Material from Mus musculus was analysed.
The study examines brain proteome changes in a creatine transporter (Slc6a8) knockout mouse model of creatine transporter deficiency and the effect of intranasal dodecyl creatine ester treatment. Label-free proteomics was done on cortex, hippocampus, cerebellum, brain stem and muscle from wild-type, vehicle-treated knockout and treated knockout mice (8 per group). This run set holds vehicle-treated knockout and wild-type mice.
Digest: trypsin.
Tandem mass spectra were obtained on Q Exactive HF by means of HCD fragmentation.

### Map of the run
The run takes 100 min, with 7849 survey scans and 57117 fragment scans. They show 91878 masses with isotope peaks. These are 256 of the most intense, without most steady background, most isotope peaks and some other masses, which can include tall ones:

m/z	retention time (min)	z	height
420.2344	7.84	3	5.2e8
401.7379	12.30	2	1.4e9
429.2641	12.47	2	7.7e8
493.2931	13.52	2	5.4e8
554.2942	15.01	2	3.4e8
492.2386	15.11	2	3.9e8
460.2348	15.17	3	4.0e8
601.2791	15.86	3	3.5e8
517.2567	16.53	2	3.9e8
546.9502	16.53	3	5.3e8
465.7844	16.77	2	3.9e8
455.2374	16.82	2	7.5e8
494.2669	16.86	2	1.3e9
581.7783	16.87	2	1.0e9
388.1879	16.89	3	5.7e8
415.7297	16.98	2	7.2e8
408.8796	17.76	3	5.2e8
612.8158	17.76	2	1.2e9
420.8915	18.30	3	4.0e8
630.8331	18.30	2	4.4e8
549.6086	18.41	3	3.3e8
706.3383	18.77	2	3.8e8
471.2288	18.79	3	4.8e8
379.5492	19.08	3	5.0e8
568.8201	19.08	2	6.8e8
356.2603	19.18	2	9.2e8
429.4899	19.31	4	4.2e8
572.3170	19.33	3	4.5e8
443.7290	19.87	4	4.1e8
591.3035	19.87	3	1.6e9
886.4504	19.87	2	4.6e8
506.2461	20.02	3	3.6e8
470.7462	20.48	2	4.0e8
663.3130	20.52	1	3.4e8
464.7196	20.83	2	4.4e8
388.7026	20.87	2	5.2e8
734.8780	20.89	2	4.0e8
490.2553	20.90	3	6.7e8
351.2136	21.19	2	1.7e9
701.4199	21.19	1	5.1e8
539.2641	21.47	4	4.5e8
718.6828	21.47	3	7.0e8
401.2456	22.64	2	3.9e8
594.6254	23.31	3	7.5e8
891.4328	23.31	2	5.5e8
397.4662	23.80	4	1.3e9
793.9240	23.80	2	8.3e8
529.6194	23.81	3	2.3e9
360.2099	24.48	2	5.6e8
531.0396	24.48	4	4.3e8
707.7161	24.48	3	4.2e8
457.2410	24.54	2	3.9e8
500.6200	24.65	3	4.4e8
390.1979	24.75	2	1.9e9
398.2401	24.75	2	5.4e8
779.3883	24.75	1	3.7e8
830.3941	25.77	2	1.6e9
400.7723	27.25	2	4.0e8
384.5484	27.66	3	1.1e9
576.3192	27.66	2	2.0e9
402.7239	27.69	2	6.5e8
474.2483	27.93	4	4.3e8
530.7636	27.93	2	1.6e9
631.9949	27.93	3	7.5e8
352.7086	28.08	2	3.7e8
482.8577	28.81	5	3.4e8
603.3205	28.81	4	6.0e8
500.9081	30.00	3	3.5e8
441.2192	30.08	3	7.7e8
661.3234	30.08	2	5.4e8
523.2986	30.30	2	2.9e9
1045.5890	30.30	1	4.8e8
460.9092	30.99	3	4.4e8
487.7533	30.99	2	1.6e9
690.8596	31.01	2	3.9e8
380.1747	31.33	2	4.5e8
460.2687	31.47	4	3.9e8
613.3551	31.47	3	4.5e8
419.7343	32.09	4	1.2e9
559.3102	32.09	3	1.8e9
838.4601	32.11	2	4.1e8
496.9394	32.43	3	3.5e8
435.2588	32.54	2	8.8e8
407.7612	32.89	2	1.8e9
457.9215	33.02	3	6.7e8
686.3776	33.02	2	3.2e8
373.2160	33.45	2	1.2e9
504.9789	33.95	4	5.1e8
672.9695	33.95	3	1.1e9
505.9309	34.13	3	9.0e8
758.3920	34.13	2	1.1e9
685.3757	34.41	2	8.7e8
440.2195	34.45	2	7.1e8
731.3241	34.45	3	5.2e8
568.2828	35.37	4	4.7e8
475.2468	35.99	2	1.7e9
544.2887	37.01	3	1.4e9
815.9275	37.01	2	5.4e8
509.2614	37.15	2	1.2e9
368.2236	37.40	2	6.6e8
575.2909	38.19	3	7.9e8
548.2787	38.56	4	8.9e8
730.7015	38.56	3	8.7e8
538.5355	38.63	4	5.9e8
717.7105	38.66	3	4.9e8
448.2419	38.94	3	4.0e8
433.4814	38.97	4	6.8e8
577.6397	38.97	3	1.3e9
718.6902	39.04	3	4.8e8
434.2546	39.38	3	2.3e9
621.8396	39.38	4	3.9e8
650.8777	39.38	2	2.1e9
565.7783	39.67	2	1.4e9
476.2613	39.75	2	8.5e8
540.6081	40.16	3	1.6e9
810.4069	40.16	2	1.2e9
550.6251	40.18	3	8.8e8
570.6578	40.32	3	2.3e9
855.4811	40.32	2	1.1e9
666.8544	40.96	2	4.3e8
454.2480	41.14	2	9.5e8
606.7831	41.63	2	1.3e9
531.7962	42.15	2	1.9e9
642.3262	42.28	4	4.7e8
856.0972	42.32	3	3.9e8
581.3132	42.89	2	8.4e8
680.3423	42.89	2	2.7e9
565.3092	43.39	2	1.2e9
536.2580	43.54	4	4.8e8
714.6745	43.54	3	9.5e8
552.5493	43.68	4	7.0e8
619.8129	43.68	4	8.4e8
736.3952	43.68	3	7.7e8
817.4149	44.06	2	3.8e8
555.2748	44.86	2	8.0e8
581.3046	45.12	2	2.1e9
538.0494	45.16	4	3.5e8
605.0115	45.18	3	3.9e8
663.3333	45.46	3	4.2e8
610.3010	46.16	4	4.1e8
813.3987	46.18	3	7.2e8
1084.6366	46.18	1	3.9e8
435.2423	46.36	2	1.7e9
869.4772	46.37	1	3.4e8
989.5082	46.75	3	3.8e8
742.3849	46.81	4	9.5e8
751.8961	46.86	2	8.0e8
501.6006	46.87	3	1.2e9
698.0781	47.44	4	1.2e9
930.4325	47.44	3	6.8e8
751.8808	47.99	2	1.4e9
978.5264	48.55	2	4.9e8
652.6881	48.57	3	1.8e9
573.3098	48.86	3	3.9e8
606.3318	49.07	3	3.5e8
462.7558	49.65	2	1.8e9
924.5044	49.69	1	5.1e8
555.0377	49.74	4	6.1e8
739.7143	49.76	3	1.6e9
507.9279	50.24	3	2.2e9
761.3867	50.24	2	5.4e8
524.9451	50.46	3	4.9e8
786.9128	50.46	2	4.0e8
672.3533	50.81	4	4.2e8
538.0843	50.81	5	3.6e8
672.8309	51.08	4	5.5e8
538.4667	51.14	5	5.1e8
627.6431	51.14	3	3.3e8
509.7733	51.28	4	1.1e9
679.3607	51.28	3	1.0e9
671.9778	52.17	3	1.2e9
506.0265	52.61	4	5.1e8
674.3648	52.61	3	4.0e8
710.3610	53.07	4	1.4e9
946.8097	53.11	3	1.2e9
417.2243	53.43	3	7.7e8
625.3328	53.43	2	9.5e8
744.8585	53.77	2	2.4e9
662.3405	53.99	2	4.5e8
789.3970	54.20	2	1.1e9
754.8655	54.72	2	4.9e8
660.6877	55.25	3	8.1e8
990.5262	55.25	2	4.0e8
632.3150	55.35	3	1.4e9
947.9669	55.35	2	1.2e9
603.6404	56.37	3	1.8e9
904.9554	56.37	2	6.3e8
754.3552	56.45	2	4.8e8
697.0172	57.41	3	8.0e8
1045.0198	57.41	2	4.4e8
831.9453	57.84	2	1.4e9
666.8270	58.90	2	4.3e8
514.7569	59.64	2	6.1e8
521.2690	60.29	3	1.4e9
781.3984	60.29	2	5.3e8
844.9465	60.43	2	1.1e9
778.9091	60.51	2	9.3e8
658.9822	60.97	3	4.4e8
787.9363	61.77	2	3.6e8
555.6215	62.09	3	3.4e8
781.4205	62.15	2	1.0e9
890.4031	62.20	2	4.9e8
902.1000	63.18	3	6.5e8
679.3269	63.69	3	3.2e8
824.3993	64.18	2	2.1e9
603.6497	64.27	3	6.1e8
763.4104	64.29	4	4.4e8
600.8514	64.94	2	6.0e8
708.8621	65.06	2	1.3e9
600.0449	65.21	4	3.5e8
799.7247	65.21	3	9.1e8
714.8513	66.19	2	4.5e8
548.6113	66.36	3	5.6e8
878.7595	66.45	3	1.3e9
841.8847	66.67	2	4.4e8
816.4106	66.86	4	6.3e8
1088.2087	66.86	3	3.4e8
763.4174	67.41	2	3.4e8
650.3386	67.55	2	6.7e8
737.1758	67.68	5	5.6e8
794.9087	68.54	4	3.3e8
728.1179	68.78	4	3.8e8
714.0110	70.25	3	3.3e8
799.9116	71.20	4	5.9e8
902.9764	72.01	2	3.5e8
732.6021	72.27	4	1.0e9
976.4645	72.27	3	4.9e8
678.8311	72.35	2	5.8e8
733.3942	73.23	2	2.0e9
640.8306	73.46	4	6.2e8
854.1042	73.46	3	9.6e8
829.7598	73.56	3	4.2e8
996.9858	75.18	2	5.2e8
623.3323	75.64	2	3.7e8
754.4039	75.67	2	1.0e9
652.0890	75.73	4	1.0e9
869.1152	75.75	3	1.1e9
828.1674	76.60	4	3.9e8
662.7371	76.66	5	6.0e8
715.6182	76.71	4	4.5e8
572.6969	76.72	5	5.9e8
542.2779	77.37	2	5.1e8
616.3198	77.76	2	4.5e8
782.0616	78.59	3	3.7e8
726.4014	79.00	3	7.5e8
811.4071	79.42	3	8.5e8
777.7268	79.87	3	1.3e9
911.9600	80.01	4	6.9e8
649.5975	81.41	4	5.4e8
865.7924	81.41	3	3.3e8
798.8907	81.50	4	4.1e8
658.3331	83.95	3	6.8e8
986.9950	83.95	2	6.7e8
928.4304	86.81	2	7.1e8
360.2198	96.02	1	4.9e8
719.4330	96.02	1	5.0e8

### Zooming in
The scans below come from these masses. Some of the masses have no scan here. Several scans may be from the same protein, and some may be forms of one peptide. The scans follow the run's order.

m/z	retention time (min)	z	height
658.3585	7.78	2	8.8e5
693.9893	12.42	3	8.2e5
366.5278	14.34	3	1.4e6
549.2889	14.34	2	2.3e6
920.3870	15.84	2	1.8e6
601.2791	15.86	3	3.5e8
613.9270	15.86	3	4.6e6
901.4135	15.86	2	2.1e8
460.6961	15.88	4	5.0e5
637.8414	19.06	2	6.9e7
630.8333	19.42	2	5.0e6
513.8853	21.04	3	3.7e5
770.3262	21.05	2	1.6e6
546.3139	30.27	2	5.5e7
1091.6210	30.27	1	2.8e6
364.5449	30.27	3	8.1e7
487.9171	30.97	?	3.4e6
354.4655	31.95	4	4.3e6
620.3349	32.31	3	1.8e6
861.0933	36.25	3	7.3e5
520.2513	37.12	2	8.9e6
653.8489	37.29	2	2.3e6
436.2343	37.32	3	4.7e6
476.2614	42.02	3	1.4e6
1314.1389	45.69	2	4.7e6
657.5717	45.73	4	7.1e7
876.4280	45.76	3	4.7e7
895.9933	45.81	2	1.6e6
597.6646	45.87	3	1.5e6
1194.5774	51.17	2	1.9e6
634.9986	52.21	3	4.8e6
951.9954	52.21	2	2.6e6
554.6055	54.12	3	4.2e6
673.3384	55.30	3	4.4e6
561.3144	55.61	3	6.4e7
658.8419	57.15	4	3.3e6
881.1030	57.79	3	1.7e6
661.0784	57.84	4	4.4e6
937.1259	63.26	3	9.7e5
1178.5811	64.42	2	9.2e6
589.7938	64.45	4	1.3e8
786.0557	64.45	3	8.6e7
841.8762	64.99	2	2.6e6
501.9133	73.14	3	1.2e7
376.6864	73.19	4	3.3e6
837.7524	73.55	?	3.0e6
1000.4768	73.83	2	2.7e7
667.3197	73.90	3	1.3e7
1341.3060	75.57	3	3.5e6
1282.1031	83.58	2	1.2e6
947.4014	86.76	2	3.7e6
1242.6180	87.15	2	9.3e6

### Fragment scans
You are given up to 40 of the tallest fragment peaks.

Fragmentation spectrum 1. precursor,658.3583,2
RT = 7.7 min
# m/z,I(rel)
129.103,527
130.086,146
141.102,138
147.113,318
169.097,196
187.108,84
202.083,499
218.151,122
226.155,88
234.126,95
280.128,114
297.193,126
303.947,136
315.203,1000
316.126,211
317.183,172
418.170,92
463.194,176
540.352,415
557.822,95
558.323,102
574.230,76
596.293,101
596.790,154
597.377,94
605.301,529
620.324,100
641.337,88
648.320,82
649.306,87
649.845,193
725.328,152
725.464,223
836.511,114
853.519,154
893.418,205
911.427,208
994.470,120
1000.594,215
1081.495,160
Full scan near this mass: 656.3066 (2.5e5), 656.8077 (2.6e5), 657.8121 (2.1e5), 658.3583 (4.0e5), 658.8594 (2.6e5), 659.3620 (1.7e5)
Sequence: SNNFQK(cam)PKPAK
Probability: 0.70
Not ruled out: SNNFQKPK(cam)PAK (0.05)
Source protein: Myosin-4 (Myh4, Q5SX39) (or a close relative), if the peptide is right
Peak assignments (best match):
y1-H2O: 129.103
y1-NH3: 130.086
int. PA-CO: 141.102
y1: 147.113
int. PA: 169.097
b2: 202.083
y2: 218.151
int. PK: 226.155
y3-H2O: 297.193
y3: 315.203
b3: 316.126
b4: 463.194
y5: 540.352
y9²⁺: 557.822
y9²⁺ iso1: 558.323
b5-NH3: 574.230
parent-NH3²⁺: 649.845
y6: 725.464
y7: 853.519
y8: 1000.594

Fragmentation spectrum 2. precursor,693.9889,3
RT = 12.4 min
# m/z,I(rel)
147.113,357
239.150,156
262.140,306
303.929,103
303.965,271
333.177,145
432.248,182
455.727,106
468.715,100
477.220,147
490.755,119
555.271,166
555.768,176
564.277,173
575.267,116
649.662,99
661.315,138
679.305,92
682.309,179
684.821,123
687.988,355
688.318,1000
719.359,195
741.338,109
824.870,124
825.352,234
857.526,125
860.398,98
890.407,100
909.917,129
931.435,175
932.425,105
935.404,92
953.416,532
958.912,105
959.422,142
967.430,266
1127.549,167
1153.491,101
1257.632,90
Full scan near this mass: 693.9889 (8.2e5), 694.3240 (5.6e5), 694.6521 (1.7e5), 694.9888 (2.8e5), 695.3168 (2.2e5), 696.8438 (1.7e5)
Sequence: QKQREEQAEPDGTEVADK, carrying a sodium ion in place of a proton (+21.982 Da) at an undetermined site
Probability: 0.40
Source protein: Myosin-4 (Myh4, Q5SX39) (or a close relative), if the peptide is right
Peak assignments:
y1: 147.113
b2-H2O: 239.150
y2: 262.140
y3: 333.177
y4: 432.248
b7-NH3²⁺: 455.727
y9²⁺: 477.220
b8-H2O²⁺: 490.755
b9-H2O²⁺: 555.271
b9-NH3²⁺: 555.768
b9²⁺: 564.277
parent-H2O³⁺: 687.988
parent-NH3³⁺: 688.318
y7: 719.359
b14²⁺: 824.870
b16²⁺: 909.917
y9-H2O: 935.404
y9: 953.416
b17-NH3²⁺: 958.912
b17-NH3²⁺ iso1: 959.422
b17²⁺: 967.430
b9: 1127.549
y11: 1153.491

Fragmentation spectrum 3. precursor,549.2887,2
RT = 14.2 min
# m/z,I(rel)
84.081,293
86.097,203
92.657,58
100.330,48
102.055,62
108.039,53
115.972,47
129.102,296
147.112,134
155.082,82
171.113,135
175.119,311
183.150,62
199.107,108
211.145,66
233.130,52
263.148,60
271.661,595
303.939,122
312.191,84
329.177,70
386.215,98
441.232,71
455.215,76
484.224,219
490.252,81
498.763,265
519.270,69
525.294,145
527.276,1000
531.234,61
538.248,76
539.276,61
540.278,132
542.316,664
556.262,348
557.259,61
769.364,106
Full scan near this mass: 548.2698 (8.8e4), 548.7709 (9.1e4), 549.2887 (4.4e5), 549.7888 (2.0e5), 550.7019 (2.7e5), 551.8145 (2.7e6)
Sequence: TPLEDPNRR
Probability: 0.99
Source protein: Phosphorylase b kinase regulatory subunit beta (Phkb, Q7TSH2)
Peak assignments:
imm. L/I: 86.097
imm. E: 102.055
a2: 171.113
y1: 175.119
int. PL-CO: 183.150
b2: 199.107
int. PL: 211.145
y4-NH3²⁺: 263.148
y4²⁺: 271.661
b3: 312.191
y5²⁺: 329.177
b4: 441.232
int. PLED: 455.215
y8-NH3²⁺: 490.252
y8²⁺: 498.763
y4-NH3: 525.294
b5-H2O: 538.248
parent-H2O²⁺: 540.278
y4: 542.316
b5: 556.262
y6-NH3: 769.364

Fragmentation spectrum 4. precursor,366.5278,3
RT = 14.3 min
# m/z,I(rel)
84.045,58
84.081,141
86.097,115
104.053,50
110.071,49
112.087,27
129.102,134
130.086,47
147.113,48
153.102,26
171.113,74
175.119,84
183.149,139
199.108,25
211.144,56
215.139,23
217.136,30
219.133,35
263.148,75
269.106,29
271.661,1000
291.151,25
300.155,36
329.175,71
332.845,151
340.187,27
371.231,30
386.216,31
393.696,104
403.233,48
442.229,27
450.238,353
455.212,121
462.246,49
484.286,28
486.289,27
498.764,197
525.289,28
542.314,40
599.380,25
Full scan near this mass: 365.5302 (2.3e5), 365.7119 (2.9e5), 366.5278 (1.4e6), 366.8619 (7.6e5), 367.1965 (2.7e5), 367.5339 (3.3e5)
Same neutral mass as scan 3, in a different charge state and at about the same time. Recurring here: that scan's b2, y1, y4, y4²⁺, y5²⁺ and y8²⁺.
Sequence: TPLEDPNRR
Probability: 0.99
Source protein: Phosphorylase b kinase regulatory subunit beta (Phkb, Q7TSH2)
Peak assignments:
imm. E-H2O: 84.045
imm. L/I: 86.097
imm. R-NH3: 112.087
a2: 171.113
y1: 175.119
int. PL-CO: 183.149
b2: 199.108
int. PL: 211.144
y4-NH3²⁺: 263.148
y4²⁺: 271.661
y5²⁺: 329.175
y8³⁺: 332.845
int. PLE: 340.187
y6²⁺: 393.696
y7²⁺: 450.238
int. PLED: 455.212
y8²⁺: 498.764
y4-NH3: 525.289
y4: 542.314

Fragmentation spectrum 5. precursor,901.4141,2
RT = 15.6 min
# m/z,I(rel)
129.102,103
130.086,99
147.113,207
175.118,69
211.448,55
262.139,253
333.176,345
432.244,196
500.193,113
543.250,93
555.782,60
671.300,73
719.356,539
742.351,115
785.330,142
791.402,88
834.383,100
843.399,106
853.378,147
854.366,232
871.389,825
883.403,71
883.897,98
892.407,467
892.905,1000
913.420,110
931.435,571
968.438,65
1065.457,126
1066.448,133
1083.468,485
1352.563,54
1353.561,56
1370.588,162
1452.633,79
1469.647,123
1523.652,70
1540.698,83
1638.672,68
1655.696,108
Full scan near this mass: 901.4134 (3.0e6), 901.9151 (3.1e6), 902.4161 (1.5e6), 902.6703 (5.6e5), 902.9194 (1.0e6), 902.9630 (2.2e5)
Sequence: QREEQAEPDGTEVADK
Probability: 0.99
Source protein: Myosin-4 (Myh4, Q5SX39) (or a close relative)
Peak assignments:
y1-H2O: 129.102
y1-NH3: 130.086
y1: 147.113
y2: 262.139
y3: 333.176
y4: 432.244
b4: 543.250
y7: 719.356
b6: 742.351
y8: 834.383
a7: 843.399
b7-H2O: 853.378
b7-NH3: 854.366
b7: 871.389
parent-H2O²⁺: 892.407
parent-NH3²⁺: 892.905
y9-H2O: 913.420
y9: 931.435
b8: 968.438
b9-H2O: 1065.457
b9-NH3: 1066.448
b9: 1083.468
b12-H2O: 1352.563
b12-NH3: 1353.561
b12: 1370.588
b13-NH3: 1452.633
b13: 1469.647
b14-NH3: 1523.652
b14: 1540.698
b15-NH3: 1638.672

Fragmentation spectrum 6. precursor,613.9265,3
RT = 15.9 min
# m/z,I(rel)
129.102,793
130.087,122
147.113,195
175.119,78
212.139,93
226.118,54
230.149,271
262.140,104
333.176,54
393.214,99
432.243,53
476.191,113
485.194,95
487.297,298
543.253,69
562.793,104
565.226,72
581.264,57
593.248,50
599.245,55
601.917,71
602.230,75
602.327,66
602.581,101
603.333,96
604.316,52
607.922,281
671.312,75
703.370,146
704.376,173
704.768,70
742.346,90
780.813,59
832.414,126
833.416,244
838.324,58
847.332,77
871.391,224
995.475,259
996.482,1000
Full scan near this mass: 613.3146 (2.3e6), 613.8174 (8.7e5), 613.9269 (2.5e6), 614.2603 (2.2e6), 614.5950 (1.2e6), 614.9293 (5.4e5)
Compared with scan 5, this peptide measures about 37.94 Da heavier. Shared peaks include that scan's b4, b6, b7, y1, y2, y3 and y4.
Sequence: QREEQAEPDGTEVADK + a calcium ion in place of two protons (+37.947 Da) (site open)
Probability: 0.90
Source protein: Myosin-4 (Myh4, Q5SX39) (or a close relative)
Peak assignments:
y1-H2O: 129.102
y1-NH3: 130.087
y1: 147.113
y2: 262.140
y3: 333.176
y4: 432.243
y9-H2O²⁺: 476.191
y9²⁺: 485.194
b4: 543.253
parent-H2O³⁺: 607.922
b5: 671.312
b12²⁺: 704.768
b6: 742.346
b14-H2O²⁺: 780.813
b15-H2O²⁺: 838.324
b15²⁺: 847.332
b7: 871.391

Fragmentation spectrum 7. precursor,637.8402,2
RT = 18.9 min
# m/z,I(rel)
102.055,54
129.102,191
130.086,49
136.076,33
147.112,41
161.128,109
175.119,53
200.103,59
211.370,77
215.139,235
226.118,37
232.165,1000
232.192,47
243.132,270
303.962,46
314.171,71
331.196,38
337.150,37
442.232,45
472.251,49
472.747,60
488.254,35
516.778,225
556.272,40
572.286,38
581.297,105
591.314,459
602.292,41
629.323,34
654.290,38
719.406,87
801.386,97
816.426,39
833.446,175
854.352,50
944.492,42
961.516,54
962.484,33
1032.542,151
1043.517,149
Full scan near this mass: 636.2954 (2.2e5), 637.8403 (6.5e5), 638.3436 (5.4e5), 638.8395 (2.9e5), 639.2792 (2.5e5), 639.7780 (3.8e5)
Sequence: not identified

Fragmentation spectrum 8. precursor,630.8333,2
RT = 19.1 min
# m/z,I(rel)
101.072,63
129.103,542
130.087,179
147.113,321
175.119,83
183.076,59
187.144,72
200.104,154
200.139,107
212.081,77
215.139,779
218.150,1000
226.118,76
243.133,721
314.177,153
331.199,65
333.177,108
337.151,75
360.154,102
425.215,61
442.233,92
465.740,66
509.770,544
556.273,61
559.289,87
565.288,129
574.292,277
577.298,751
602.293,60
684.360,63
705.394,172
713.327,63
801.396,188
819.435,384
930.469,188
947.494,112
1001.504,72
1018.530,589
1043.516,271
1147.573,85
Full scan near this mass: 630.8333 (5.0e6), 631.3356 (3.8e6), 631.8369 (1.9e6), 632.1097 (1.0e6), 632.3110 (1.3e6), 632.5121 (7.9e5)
Sequence: IEAQNKPFDAK
Probability: 0.99
Source protein: Myosin-4 (Myh4, Q5SX39) (or a close relative)
Peak assignments:
imm. Q: 101.072
y1-H2O: 129.103
y1-NH3: 130.087
y1: 147.113
int. AQ: 200.104
y2-H2O: 200.139
a2: 215.139
y2: 218.150
b2: 243.133
y3: 333.177
int. PFD: 360.154
b4: 442.233
y8-NH3²⁺: 465.740
y9²⁺: 509.770
b5: 556.273
y5-H2O: 559.289
y10-H2O²⁺: 565.288
y10²⁺: 574.292
y5: 577.298
y6: 705.394
y7: 819.435
y8-NH3: 930.469
y8: 947.494
y9-NH3: 1001.504
y9: 1018.530
b9: 1043.516
y10: 1147.573

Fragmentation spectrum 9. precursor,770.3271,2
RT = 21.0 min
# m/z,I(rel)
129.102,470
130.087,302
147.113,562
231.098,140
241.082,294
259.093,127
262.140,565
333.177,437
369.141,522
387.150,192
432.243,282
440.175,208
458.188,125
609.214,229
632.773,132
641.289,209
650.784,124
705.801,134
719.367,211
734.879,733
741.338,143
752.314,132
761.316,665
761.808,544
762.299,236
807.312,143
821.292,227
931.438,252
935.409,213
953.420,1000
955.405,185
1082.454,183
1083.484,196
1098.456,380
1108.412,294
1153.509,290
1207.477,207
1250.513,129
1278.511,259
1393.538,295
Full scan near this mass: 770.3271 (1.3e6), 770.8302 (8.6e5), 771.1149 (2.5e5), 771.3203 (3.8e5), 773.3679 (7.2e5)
Against scan 5, the neutral mass is about 262.17 Da lighter. Recurring here: that scan's y1, y2, y3, y4 and y7. Shifted by that mass: scan 5's b9 to 821.292 (b7 here), b12 to 1108.412 (b10 here), b13 to 1207.477 (b11 here), b14 to 1278.511 (b12 here).
Sequence: EEQAEPDGTEVADK, carrying a sodium ion in place of a proton (+21.982 Da) at an undetermined site
Probability: 0.90
Source protein: Myosin-4 (Myh4, Q5SX39) (or a close relative)
Peak assignments:
y1-H2O: 129.102
y1-NH3: 130.087
y1: 147.113
a2: 231.098
b2-H2O: 241.082
b2: 259.093
y2: 262.140
y3: 333.177
b3-H2O: 369.141
b3: 387.150
y4: 432.243
b4-H2O: 440.175
b4: 458.188
y12-NH3²⁺: 632.773
y12²⁺: 641.289
y13²⁺: 705.801
y7: 719.367
parent-H2O²⁺: 761.316
parent-NH3²⁺: 761.808
b7: 821.292
y9-H2O: 935.409
y9: 953.420
y10: 1082.454
b10: 1108.412
y11: 1153.509
b11: 1207.477
a12: 1250.513
b12: 1278.511
b13: 1393.538

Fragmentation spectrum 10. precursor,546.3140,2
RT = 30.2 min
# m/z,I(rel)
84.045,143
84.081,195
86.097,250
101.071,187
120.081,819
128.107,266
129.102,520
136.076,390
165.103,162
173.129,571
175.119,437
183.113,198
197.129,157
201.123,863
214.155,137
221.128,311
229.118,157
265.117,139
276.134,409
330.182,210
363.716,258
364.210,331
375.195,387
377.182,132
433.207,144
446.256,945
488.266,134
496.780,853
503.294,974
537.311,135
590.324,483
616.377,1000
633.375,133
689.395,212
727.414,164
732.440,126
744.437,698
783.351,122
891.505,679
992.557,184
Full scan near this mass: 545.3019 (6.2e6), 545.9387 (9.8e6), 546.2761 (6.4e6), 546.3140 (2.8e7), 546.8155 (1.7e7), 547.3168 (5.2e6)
Sequence: VTFQLKAER
Probability: 0.99
Source protein: Myosin-4 (Myh4, Q5SX39) (or a close relative)
Peak assignments:
imm. E-H2O: 84.045
imm. K-NH3: 84.081
imm. L/I: 86.097
imm. Q: 101.071
imm. F: 120.081
a2: 173.129
y1: 175.119
b2-H2O: 183.113
b2: 201.123
int. FQ: 276.134
b3-H2O: 330.182
y6-H2O²⁺: 363.716
y6-NH3²⁺: 364.210
y3: 375.195
int. TFQ: 377.182
y7²⁺: 446.256
y8-NH3²⁺: 488.266
y8²⁺: 496.780
y4: 503.294
parent-H2O²⁺: 537.311
y5: 616.377
y6-NH3: 727.414
y6: 744.437
y7: 891.505
y8: 992.557

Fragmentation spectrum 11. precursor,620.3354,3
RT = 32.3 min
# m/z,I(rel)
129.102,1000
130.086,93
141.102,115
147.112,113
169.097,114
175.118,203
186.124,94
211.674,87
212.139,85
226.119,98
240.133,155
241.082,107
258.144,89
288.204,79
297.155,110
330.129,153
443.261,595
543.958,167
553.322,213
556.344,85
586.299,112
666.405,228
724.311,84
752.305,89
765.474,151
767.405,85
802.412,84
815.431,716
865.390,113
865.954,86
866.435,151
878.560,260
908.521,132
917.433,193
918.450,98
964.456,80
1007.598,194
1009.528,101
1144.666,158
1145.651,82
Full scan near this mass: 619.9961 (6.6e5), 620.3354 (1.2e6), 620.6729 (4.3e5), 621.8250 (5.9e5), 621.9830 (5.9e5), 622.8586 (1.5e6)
Sequence: KTPGAMEHELVLHQLR
Probability: 0.99
Source protein: Myosin-4 (Myh4, Q5SX39) (or a close relative)
Peak assignments:
y1: 175.118
b2-H2O: 212.139
int. PGA: 226.119
y2: 288.204
y14³⁺: 543.958
y4: 553.322
b6: 586.299
y5: 666.405
y6: 765.474
y14²⁺: 815.431
y15²⁺: 865.954
y7: 878.560
y8: 1007.598
y9: 1144.666

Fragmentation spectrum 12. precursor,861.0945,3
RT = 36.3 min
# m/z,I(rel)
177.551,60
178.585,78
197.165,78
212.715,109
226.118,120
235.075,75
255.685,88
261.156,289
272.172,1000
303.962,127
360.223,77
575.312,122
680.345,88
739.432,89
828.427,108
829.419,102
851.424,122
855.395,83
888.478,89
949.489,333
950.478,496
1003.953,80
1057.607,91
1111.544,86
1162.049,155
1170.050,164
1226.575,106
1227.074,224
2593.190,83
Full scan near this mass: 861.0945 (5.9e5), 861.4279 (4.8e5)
Sequence: RVQHELEEAEERADIAESQVNK selected as M+1
Probability: 0.60
Source protein: a variant or close relative of Myosin-4 (Myh4, Q5SX39), if the peptide is right
Peak assignments:
y2: 261.156
y3: 360.223
y5: 575.312
y12²⁺: 680.345
y8: 888.478

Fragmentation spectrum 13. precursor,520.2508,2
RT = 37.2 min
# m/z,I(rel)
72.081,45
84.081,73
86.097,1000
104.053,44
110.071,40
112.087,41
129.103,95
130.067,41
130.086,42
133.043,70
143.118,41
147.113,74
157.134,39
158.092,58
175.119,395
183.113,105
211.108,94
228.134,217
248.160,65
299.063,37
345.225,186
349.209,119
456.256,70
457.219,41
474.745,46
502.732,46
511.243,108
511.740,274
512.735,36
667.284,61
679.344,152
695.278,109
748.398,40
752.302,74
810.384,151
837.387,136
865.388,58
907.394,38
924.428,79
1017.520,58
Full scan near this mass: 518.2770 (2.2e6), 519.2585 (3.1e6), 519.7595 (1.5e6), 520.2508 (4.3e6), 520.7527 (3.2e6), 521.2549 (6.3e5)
Sequence: no confident match

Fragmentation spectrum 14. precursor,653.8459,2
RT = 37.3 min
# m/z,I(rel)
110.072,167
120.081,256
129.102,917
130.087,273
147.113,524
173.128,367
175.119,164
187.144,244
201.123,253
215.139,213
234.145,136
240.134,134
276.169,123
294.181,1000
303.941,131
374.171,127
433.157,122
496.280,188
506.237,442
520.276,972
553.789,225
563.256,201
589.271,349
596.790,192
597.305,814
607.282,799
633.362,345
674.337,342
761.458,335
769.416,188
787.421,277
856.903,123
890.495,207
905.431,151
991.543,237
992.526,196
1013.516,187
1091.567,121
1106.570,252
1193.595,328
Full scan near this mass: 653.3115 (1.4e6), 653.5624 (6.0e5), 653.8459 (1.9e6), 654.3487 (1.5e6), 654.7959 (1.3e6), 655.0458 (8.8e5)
Sequence: ISDTEKLPEFK
Probability: 0.99
Source protein: Phosphorylase b kinase regulatory subunit beta (Phkb, Q7TSH2)
Peak assignments:
imm. F: 120.081
y1-H2O: 129.102
y1-NH3: 130.087
y1: 147.113
a2: 173.128
b2: 201.123
y2-H2O: 276.169
y2: 294.181
int. PEF: 374.171
int. SDTE: 433.157
y8²⁺: 496.280
y4: 520.276
y9²⁺: 553.789
y10²⁺: 597.305
y5: 633.362
b6: 674.337
y6: 761.458
b7-H2O: 769.416
b7: 787.421
y7: 890.495
y8: 991.543
b9: 1013.516
y9: 1106.570
y10: 1193.595

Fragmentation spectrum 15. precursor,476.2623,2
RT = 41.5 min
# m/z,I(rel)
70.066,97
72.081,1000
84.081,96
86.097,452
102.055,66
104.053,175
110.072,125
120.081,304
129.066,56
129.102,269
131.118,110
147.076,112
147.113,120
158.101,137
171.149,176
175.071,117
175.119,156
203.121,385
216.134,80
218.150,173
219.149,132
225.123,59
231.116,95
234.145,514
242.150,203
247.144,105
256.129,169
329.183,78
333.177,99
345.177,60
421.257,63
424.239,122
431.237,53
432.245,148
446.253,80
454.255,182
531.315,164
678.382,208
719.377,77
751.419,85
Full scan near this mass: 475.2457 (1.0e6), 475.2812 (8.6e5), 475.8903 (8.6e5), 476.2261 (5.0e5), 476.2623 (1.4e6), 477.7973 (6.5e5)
Sequence: SSVFVVDAK
Probability: 0.99
Source protein: Myosin-4 (Myh4, Q5SX39) (or a close relative)
Peak assignments:
imm. V: 72.081
imm. K-NH3: 84.081
imm. F: 120.081
y1-H2O: 129.102
a2: 147.076
y1: 147.113
b2: 175.071
y2: 218.150
b3-H2O: 256.129
y3: 333.177
y4: 432.245
y5: 531.315
y6: 678.382

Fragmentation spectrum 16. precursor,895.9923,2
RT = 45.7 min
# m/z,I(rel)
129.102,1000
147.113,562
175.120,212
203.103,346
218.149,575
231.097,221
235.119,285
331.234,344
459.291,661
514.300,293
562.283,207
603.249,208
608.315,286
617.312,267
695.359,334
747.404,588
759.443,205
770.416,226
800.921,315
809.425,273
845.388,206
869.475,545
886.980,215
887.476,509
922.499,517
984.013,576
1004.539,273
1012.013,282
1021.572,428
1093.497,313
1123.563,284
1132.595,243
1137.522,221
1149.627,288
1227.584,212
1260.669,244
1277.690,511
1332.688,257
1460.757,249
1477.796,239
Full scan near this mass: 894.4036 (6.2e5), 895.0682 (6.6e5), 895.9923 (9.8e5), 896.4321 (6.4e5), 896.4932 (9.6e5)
Sequence: KGQTVQQVYNSVGALAK
Probability: 0.99
Source protein: Myosin-4 (Myh4, Q5SX39) (or a close relative)
Peak assignments:
y1-H2O: 129.102
y1: 147.113
y2: 218.149
y3: 331.234
y5: 459.291
b5: 514.300
b11-H2O²⁺: 608.315
b11²⁺: 617.312
b13²⁺: 695.359
y8: 759.443
b7: 770.416
b8: 869.475
parent-H2O²⁺: 886.980
parent-NH3²⁺: 887.476
y9: 922.499
y10-NH3: 1004.539
y10: 1021.572
y11-NH3: 1132.595
y11: 1149.627
y12-NH3: 1260.669
y12: 1277.690
b12: 1332.688
b14: 1460.757
y14: 1477.796

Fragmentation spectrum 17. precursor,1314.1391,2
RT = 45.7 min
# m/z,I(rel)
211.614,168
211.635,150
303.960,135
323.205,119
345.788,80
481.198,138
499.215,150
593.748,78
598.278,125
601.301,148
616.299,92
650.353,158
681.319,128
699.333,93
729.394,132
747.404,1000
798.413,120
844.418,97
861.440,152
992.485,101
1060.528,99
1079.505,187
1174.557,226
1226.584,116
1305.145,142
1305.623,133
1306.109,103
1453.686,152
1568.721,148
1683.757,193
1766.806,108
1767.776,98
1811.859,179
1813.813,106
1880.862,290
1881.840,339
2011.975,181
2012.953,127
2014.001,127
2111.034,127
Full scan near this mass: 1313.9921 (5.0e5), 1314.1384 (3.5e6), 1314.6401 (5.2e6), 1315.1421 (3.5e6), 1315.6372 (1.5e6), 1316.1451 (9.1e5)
Sequence: TEGGATVTVKDDQVFSMNPPKYDK
Probability: 0.99
Source protein: Myosin-4 (Myh4, Q5SX39)
Peak assignments:
int. PPK: 323.205
b6-H2O: 499.215
b7-H2O: 598.278
b7: 616.299
y5: 650.353
b8-H2O: 699.333
y6-H2O: 729.394
y6: 747.404
b9-H2O: 798.413
y7-NH3: 844.418
y7: 861.440
y8: 992.485
y9: 1079.505
b12: 1174.557
y10: 1226.584
parent-H2O²⁺: 1305.145
parent-NH3²⁺: 1305.623
y12: 1453.686
y13: 1568.721
y14: 1683.757
b17: 1766.806
y15: 1811.859
b18: 1880.862
y17: 2011.975
y18: 2111.034

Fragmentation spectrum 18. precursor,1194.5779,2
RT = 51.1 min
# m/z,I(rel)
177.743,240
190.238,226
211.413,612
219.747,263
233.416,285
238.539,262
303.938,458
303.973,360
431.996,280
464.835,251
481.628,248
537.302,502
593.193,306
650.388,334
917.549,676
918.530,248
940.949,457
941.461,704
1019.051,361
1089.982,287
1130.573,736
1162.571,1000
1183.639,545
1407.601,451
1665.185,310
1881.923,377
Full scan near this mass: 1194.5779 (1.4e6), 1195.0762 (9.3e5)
Sequence: IEDM(ox)AMM(ox)THLHEPAVLYNLK
Probability: 0.30
Not ruled out: IEDM(ox)AM(ox)MTHLHEPAVLYNLK (0.20); IEDMAM(ox)M(ox)THLHEPAVLYNLK (0.10)
Source protein: Myosin-4 (Myh4, Q5SX39) (or a close relative), if the peptide is right
Peak assignments (best match):
y4: 537.302
y5: 650.388
y8: 917.549
parent-CH4SO²⁺: 1162.571
y10: 1183.639
b12-CH4SO: 1407.601

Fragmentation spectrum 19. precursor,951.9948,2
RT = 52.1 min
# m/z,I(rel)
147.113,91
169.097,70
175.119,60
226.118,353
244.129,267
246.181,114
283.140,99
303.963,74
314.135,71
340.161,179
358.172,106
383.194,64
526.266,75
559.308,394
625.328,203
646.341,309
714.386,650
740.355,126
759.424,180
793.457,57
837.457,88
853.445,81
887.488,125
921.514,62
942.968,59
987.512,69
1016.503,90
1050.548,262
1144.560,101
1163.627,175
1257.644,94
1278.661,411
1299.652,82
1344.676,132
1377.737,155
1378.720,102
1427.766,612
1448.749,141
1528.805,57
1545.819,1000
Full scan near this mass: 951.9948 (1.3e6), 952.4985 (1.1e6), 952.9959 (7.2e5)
Sequence: GGDKPAVDLYQLSPSEVK
Probability: 0.99
Source protein: Phosphorylase b kinase regulatory subunit beta (Phkb, Q7TSH2)
Peak assignments:
y1: 147.113
int. PA: 169.097
int. DK: 244.129
y2: 246.181
int. PSE: 314.135
b4-H2O: 340.161
b4: 358.172
int. PAVD: 383.194
b6: 526.266
y5: 559.308
b7: 625.328
y6: 646.341
b8: 740.355
y7: 759.424
y15²⁺: 837.457
b9: 853.445
y8: 887.488
b10: 1016.503
y9: 1050.548
b11: 1144.560
y10: 1163.627
b12: 1257.644
y11: 1278.661
b13: 1344.676
y12: 1377.737
y13: 1448.749
y14-NH3: 1528.805
y14: 1545.819

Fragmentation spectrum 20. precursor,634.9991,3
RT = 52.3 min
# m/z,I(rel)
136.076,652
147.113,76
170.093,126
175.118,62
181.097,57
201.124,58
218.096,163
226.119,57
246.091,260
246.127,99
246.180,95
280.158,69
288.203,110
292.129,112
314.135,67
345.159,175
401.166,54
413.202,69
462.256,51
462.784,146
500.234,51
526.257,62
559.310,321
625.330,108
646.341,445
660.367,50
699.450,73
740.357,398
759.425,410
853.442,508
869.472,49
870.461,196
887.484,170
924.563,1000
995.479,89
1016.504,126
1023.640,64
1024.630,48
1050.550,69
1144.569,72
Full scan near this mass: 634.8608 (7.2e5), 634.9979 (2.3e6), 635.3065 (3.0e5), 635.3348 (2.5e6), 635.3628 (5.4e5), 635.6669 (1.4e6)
Same neutral mass as scan 19, in a different charge state and at about the same time. Recurring here: scan 19's b11, y1, y2, y5, y6, y7, y8 and y9.
Sequence: GGDKPAVDLYQLSPSEVK
Probability: 0.99
Source protein: Phosphorylase b kinase regulatory subunit beta (Phkb, Q7TSH2)
Peak assignments:
imm. Y: 136.076
y1: 147.113
int. LS: 201.124
y2: 246.180
y5²⁺: 280.158
int. YQ: 292.129
int. PSE: 314.135
int. SPSE: 401.166
int. PSEV: 413.202
y4: 462.256
b6: 526.257
y5: 559.310
b7: 625.330
y6: 646.341
b8: 740.357
y7: 759.425
b9: 853.442
y8-H2O: 869.472
y8-NH3: 870.461
y8: 887.484
b10: 1016.504
y9: 1050.550
b11: 1144.569

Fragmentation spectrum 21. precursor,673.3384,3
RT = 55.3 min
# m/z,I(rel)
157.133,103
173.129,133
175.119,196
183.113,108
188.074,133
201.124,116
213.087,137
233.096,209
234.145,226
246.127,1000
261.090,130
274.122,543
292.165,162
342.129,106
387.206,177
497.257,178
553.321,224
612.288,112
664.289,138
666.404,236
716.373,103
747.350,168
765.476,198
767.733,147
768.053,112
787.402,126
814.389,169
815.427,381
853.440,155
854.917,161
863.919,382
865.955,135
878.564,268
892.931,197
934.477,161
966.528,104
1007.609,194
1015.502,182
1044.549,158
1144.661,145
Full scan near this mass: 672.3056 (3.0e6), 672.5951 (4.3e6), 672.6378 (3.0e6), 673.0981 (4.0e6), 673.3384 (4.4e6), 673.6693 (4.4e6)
Sequence: unidentified

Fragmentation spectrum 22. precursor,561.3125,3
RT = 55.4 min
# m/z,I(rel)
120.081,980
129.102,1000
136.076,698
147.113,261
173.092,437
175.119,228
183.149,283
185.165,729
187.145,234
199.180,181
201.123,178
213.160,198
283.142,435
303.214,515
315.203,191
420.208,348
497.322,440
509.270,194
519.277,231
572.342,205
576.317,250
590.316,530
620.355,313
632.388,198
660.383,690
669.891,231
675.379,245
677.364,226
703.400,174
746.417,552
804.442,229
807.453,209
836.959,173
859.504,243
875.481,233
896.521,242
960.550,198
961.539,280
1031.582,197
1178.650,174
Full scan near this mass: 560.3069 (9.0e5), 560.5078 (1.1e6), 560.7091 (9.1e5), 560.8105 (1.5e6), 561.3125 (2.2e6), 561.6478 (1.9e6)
Sequence: none found

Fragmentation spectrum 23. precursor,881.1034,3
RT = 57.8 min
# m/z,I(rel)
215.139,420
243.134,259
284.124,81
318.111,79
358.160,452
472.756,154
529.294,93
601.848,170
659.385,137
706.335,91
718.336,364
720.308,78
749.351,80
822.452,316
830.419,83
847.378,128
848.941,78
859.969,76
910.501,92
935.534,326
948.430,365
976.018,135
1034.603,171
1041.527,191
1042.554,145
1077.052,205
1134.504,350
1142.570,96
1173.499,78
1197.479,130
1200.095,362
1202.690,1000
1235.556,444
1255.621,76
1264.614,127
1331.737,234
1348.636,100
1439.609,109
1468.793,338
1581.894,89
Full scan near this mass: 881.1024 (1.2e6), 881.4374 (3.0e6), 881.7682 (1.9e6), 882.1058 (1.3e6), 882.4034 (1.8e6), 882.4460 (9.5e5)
Sequence: IEDMAMMTHLHEPAVLYNLKER
Probability: 0.99
Source protein: Myosin-4 (Myh4, Q5SX39) (or a close relative)
Peak assignments:
a2: 215.139
b2: 243.134
int. DMA: 318.111
b3: 358.160
y10²⁺: 601.848
y5: 659.385
b12²⁺: 720.308
y6: 822.452
y14²⁺: 859.969
y15²⁺: 910.501
y7: 935.534
y16²⁺: 976.018
y8: 1034.603
y17²⁺: 1041.527
y18²⁺: 1077.052
y19²⁺: 1142.570
b10: 1173.499
y20²⁺: 1200.095
y10: 1202.690
y21-H2O²⁺: 1255.621
y21²⁺: 1264.614
y11: 1331.737
b12: 1439.609
y12: 1468.793
y13: 1581.894

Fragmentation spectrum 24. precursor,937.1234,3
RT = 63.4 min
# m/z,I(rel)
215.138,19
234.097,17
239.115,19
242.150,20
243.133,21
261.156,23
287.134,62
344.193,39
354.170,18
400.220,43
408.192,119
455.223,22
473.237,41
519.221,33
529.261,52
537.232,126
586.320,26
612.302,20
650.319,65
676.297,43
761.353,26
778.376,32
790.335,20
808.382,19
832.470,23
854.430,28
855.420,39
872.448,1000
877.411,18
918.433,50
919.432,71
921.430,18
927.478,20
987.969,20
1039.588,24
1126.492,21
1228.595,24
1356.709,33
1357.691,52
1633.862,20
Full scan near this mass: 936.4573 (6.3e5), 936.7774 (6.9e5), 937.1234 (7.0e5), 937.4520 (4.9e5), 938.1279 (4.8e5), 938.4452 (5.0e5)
Sequence: ELEEISERLEEASGATSAQIEM(ox)NKK selected as M+1
Probability: 0.50
Source protein: a variant or close relative of Myosin-4 (Myh4, Q5SX39), if the peptide is right
Peak assignments:
a2: 215.138
b2: 243.133
b3-H2O: 354.170
y16²⁺: 855.420
b10: 1228.595

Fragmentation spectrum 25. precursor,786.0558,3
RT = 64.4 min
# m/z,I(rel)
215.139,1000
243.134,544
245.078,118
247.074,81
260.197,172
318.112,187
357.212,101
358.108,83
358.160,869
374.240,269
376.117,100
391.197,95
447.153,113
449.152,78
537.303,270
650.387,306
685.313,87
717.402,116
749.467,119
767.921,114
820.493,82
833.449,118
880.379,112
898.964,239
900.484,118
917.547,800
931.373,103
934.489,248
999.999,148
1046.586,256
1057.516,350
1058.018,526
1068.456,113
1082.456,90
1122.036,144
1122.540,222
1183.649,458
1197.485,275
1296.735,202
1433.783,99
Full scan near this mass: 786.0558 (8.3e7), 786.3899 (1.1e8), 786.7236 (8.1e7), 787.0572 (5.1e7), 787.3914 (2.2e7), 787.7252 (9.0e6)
Against scan 23, this peptide measures about 285.14 Da lighter. The peaks in common include scan 23's b2 and b3. Shifted by that mass: scan 23's y5 to 374.240 (y3 here), y6 to 537.303 (y4 here), y7 to 650.387 (y5 here), y10 to 917.547 (y8 here), y11 to 1046.586 (y9 here).
Sequence: IEDMAMMTHLHEPAVLYNLK
Probability: 0.99
Source protein: Myosin-4 (Myh4, Q5SX39) (or a close relative)
Peak assignments:
a2: 215.139
b2: 243.134
int. ED: 245.078
int. DM: 247.074
y2: 260.197
int. DMA: 318.112
y3-NH3: 357.212
int. EDM-H2O: 358.108
b3: 358.160
y3: 374.240
int. EDM: 376.117
int. LYN: 391.197
int. EDMA: 447.153
int. DMAM: 449.152
y4: 537.303
y5: 650.387
y12²⁺: 717.402
y13²⁺: 767.921
y7: 820.493
y14²⁺: 833.449
y15²⁺: 898.964
y8: 917.547
y16²⁺: 934.489
y17²⁺: 999.999
y9: 1046.586
y18²⁺: 1057.516
y18²⁺ iso1: 1058.018
y19²⁺: 1122.036
y19²⁺ iso1: 1122.540
y10: 1183.649
y11: 1296.735
y12: 1433.783

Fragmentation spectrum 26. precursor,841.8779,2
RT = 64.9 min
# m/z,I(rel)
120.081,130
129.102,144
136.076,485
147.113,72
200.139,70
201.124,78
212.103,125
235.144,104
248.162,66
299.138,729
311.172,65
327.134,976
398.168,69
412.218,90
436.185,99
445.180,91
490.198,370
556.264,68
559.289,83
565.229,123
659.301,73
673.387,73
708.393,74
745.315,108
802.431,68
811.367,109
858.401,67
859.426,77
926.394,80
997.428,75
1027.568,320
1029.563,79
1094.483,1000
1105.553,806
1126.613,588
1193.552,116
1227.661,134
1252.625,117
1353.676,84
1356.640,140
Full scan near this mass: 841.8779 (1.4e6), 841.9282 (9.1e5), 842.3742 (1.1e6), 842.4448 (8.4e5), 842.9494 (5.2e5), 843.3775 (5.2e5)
Sequence: YYYVPADFVEC(cam)EK
Probability: 0.99
Source protein: Phosphorylase b kinase regulatory subunit beta (Phkb, Q7TSH2)
Peak assignments:
imm. F: 120.081
y1-H2O: 129.102
imm. Y: 136.076
y1: 147.113
a2: 299.138
b2: 327.134
y3: 436.185
b3: 490.198
y4: 565.229
int. PADFVE: 659.301
y6: 811.367
y7: 926.394
y8: 997.428
y9: 1094.483
y10: 1193.552
Looks chimeric with: LSQTFPNADFAEITK [z=2] - b2 201.124, y2 248.162, y6 708.393, b8 859.426, y10 1105.553, y11 1252.625, y12 1353.676

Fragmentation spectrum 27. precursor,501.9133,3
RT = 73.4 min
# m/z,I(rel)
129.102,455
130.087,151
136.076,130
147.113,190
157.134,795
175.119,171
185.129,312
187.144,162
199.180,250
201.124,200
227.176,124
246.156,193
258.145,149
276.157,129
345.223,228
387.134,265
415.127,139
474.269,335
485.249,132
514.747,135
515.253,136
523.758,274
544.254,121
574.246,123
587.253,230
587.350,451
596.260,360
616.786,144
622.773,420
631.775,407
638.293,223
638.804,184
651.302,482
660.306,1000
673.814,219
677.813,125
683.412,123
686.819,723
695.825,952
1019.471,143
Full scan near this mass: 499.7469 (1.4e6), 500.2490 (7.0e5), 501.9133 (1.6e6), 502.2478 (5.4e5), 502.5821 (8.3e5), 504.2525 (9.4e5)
Sequence: LASADIETYLLEK plus a calcium ion in place of two protons (+37.947 Da), site not determined
Probability: 0.90
Source protein: Myosin-4 (Myh4, Q5SX39) (or a close relative)
Peak assignments:
y1-H2O: 129.102
y1-NH3: 130.087
imm. Y: 136.076
y1: 147.113
a2: 157.134
b2: 185.129
int. LL-CO: 199.180
int. LL: 227.176
y2-H2O: 258.145
y2: 276.157
y8²⁺: 523.758
y10²⁺: 616.786
y11-H2O²⁺: 651.302
y11²⁺: 660.306
y12-H2O²⁺: 686.819
y12²⁺: 695.825

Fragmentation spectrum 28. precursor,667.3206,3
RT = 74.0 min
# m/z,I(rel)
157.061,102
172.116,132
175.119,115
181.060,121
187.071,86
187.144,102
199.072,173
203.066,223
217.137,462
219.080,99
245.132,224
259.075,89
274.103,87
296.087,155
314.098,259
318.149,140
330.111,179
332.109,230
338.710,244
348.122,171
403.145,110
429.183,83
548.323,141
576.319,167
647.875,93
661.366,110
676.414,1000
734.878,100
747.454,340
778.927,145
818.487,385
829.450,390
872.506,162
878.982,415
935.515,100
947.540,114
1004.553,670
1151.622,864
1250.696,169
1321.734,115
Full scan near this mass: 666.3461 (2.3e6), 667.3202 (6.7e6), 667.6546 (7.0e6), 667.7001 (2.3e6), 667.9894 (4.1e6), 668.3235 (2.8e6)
Sequence: (ac)-SSDAEM(ox)AVFGEAAPYLRK
Probability: 0.99
Source protein: Myosin-4 (Myh4, Q5SX39) (or a close relative)
Peak assignments:
int. DA: 187.071
b2-H2O: 199.072
int. SD: 203.066
int. M(ox)A: 219.080
int. SDA: 274.103
b3-H2O: 314.098
int. M(ox)AV: 318.149
int. AEM(ox)-H2O: 330.111
b3: 332.109
y5²⁺: 338.710
int. AEM(ox): 348.122
b4: 403.145
y10²⁺: 576.319
y12²⁺: 661.366
y5: 676.414
y13²⁺: 734.878
y6: 747.454
y7: 818.487
y8: 947.540
y9: 1004.553
y10: 1151.622
y11: 1250.696
y12: 1321.734

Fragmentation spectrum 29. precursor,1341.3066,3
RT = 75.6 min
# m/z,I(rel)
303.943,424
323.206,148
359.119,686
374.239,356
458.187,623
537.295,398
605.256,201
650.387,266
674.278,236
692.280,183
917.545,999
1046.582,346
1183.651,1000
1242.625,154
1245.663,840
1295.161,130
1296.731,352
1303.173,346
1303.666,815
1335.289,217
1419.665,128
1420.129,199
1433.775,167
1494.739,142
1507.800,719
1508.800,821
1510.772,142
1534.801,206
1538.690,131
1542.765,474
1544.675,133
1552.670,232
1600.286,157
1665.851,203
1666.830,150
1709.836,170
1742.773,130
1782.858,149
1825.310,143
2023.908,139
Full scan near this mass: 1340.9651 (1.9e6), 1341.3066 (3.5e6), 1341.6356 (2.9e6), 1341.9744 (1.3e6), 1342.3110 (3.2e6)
Compared with scan 25, this peptide measures about 1665.75 Da heavier. Shared peaks include that scan's y3, y4, y5, y8, y9, y10, y11 and y12. Shifted by that mass: scan 25's b3 to 2023.908 (b17 here).
Sequence: DDQVFSMN(deam)PPKYDKIEDMAMMTHLHEPAVLYNLK
Probability: 0.80
Not ruled out: DDQVFSMNPPKYDKIEDMAMMTHLHEPAVLYNLK selected as M+1 (0.10)
Source protein: Myosin-4 (Myh4, Q5SX39)
Peak assignments (best match):
int. PPK: 323.206
b3: 359.119
y3: 374.239
b4: 458.187
y4: 537.295
b5: 605.256
y5: 650.387
b6-H2O: 674.278
b6: 692.280
y8: 917.545
y9: 1046.582
y10: 1183.651
y21²⁺: 1242.625
y11: 1296.731
parent-H2O³⁺: 1335.289
b24²⁺: 1420.129
y12: 1433.775
y26²⁺: 1542.765
b26-NH3²⁺: 1544.675
y27²⁺: 1600.286
y30²⁺: 1782.858
b17: 2023.908

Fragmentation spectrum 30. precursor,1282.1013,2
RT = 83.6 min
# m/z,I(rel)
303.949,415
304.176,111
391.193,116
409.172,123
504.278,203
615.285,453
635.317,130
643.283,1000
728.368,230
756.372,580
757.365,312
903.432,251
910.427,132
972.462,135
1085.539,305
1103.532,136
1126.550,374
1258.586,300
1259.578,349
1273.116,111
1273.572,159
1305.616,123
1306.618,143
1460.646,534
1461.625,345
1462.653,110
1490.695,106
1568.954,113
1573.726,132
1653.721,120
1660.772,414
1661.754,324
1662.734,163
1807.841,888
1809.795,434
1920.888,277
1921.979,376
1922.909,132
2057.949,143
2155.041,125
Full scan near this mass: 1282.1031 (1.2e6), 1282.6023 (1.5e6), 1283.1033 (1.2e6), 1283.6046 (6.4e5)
Sequence: (pyro)-QEAPPHIFSISDNAYQFMLTDR
Probability: 0.99
Source protein: Myosin-4 (Myh4, Q5SX39) (or a close relative)
Peak assignments:
y3: 391.193
b4: 409.172
y4: 504.278
a6: 615.285
y5: 635.317
b6: 643.283
a7: 728.368
b7: 756.372
b8: 903.432
y7: 910.427
b9-H2O: 972.462
b10-H2O: 1085.539
b10: 1103.532
y19²⁺: 1126.550
y10: 1258.586
y10 iso1: 1259.578
parent-H2O²⁺: 1273.116
parent-NH3²⁺: 1273.572
b12: 1305.616
b12 iso1: 1306.618
y12: 1460.646
b14: 1490.695
y13: 1573.726
b15: 1653.721
y14: 1660.772
y15: 1807.841
y16: 1920.888
y17: 2057.949
y18: 2155.041

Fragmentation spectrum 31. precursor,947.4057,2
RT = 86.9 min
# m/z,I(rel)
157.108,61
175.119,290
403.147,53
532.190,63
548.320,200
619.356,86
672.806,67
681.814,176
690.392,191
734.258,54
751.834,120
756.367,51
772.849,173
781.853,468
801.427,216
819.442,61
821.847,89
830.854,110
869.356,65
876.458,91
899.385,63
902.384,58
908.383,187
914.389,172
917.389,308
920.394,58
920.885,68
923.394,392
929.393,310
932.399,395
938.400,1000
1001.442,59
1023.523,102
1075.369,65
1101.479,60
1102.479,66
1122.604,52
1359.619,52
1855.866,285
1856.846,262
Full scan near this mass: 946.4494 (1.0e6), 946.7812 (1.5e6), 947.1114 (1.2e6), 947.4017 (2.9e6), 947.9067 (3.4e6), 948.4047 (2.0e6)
Sequence: S(ph)SDAEMAVFGEAAPYLR
Probability: 0.70
Not ruled out: SS(ph)DAEMAVFGEAAPYLR (0.15)
Source protein: Myosin-4 (Myh4, Q5SX39) (or a close relative)
Peak assignments (best match):
y1-H2O: 157.108
y1: 175.119
int. SDAE: 403.147
y4: 548.320
y5: 619.356
y6: 690.392
y7-H2O: 801.427
y7: 819.442
y8: 876.458
parent-H2O²⁺: 938.400
y9: 1023.523
b10: 1075.369
y10: 1122.604

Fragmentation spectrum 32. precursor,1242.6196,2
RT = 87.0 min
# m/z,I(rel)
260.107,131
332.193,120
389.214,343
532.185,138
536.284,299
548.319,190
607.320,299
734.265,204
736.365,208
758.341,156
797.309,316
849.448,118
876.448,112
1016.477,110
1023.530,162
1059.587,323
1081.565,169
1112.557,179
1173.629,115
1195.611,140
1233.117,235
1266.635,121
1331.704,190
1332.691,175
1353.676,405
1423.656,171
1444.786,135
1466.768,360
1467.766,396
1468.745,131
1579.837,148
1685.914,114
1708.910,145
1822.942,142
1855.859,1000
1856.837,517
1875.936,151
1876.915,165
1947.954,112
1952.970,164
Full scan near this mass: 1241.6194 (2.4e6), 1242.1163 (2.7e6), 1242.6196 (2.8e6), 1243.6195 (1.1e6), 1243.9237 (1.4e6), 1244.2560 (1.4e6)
Sequence: MQGTLEDQIIQ(-nh3)ANPLLEAFGNAK
Probability: 0.35
Source protein: a variant or close relative of Myosin-4 (Myh4, Q5SX39), if the peptide is right
Peak assignments:
b2: 260.107
y3: 332.193
y4: 389.214
y5: 536.284
y6: 607.320
y7: 736.365
y8: 849.448
b9: 1016.477
y10: 1059.587
y11: 1173.629

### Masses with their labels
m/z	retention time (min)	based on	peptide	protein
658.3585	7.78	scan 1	SNNFQK(cam)PKPAK (uncertain)	Myh4 (or a close relative), if the peptide is right
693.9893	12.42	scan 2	QKQREEQAEPDGTEVADK with a sodium ion in place of a proton (+21.982 Da) (unlocalised) (only a guess)	Myh4 (or a close relative), if the peptide is right
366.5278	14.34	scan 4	TPLEDPNRR	Phkb
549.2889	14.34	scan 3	TPLEDPNRR	Phkb
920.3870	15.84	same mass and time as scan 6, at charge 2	QREEQAEPDGTEVADK, carrying a calcium ion in place of two protons (+37.947 Da) at an undetermined site	Myh4 (or a close relative)
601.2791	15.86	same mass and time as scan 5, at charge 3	QREEQAEPDGTEVADK	Myh4 (or a close relative)
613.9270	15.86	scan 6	QREEQAEPDGTEVADK + a calcium ion in place of two protons (+37.947 Da) (site open)	Myh4 (or a close relative)
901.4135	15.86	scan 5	QREEQAEPDGTEVADK	Myh4 (or a close relative)
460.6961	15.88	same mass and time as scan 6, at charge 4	QREEQAEPDGTEVADK + a calcium ion in place of two protons (+37.947 Da) (site open)	Myh4 (or a close relative)
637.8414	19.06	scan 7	unknown	-
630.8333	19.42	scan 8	IEAQNKPFDAK	Myh4 (or a close relative)
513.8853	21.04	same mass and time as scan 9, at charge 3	EEQAEPDGTEVADK plus a sodium ion in place of a proton (+21.982 Da), site not determined	Myh4 (or a close relative)
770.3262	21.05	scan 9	EEQAEPDGTEVADK with a sodium ion in place of a proton (+21.982 Da) (unlocalised)	Myh4 (or a close relative)
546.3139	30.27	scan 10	VTFQLKAER	Myh4 (or a close relative)
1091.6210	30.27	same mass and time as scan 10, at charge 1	VTFQLKAER	Myh4 (or a close relative)
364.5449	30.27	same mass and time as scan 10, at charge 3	VTFQLKAER	Myh4 (or a close relative)
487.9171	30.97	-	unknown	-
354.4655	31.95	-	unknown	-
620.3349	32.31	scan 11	KTPGAMEHELVLHQLR	Myh4 (or a close relative)
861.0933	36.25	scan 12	RVQHELEEAEERADIAESQVNK selected as M+1 (uncertain)	a variant or close relative of Myh4, if the peptide is right
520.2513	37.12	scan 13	unknown	-
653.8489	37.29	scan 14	ISDTEKLPEFK	Phkb
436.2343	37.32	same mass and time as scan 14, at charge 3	ISDTEKLPEFK	Phkb
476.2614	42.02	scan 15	SSVFVVDAK	Myh4 (or a close relative)
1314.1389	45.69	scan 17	TEGGATVTVKDDQVFSMNPPKYDK	Myh4
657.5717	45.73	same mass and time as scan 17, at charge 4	TEGGATVTVKDDQVFSMNPPKYDK	Myh4
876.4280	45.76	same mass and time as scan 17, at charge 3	TEGGATVTVKDDQVFSMNPPKYDK	Myh4
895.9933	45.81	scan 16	KGQTVQQVYNSVGALAK	Myh4 (or a close relative)
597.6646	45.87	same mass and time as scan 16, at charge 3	KGQTVQQVYNSVGALAK	Myh4 (or a close relative)
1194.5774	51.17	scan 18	IEDM(ox)AMM(ox)THLHEPAVLYNLK (only a guess)	Myh4 (or a close relative), if the peptide is right
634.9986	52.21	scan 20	GGDKPAVDLYQLSPSEVK	Phkb
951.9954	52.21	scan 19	GGDKPAVDLYQLSPSEVK	Phkb
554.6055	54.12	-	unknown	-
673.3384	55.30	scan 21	unknown	-
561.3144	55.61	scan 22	unknown	-
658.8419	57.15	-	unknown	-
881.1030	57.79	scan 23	IEDMAMMTHLHEPAVLYNLKER	Myh4 (or a close relative)
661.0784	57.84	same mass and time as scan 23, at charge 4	IEDMAMMTHLHEPAVLYNLKER	Myh4 (or a close relative)
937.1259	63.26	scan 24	ELEEISERLEEASGATSAQIEM(ox)NKK selected as M+1 (uncertain)	a variant or close relative of Myh4, if the peptide is right
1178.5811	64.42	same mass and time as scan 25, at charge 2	IEDMAMMTHLHEPAVLYNLK	Myh4 (or a close relative)
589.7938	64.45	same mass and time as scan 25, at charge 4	IEDMAMMTHLHEPAVLYNLK	Myh4 (or a close relative)
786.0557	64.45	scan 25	IEDMAMMTHLHEPAVLYNLK	Myh4 (or a close relative)
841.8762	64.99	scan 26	YYYVPADFVEC(cam)EK	Phkb
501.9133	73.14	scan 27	LASADIETYLLEK plus a calcium ion in place of two protons (+37.947 Da), site not determined	Myh4 (or a close relative)
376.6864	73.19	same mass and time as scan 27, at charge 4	LASADIETYLLEK plus a calcium ion in place of two protons (+37.947 Da), site not determined	Myh4 (or a close relative)
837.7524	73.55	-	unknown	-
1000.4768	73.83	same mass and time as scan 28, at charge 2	(ac)-SSDAEM(ox)AVFGEAAPYLRK	Myh4 (or a close relative)
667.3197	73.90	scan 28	(ac)-SSDAEM(ox)AVFGEAAPYLRK	Myh4 (or a close relative)
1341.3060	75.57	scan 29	DDQVFSMN(deam)PPKYDKIEDMAMMTHLHEPAVLYNLK (uncertain)	Myh4
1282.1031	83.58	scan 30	(pyro)-QEAPPHIFSISDNAYQFMLTDR	Myh4 (or a close relative)
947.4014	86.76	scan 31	S(ph)SDAEMAVFGEAAPYLR (site uncertain)	Myh4 (or a close relative)
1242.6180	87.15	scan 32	MQGTLEDQIIQ(-nh3)ANPLLEAFGNAK (only a guess)	a variant or close relative of Myh4, if the peptide is right

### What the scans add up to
- Scans 3, 4, 14, 19, 20 and 26: 4 peptides of Phosphorylase b kinase regulatory subunit beta (Phkb, Q7TSH2). These scans cover residues 332-340, 401-413, 665-675 and 883-900 of its 1085 residues.
- Scans 5, 6, 8, 9, 10, 11, 15, 16, 17, 23, 25, 27, 28, 29, 30 and 31: 15 peptides of Myosin-4 (Myh4, Q5SX39). These scans cover residues 2-19, 25-44, 64-109, 149-170, 261-273, 276-284, 371-386, 416-432 and 683-698 of its 1939 residues. 13 of the peptides could also come from a close relative. Scans 1, 2, 12, 18, 24 and 32 may belong here too.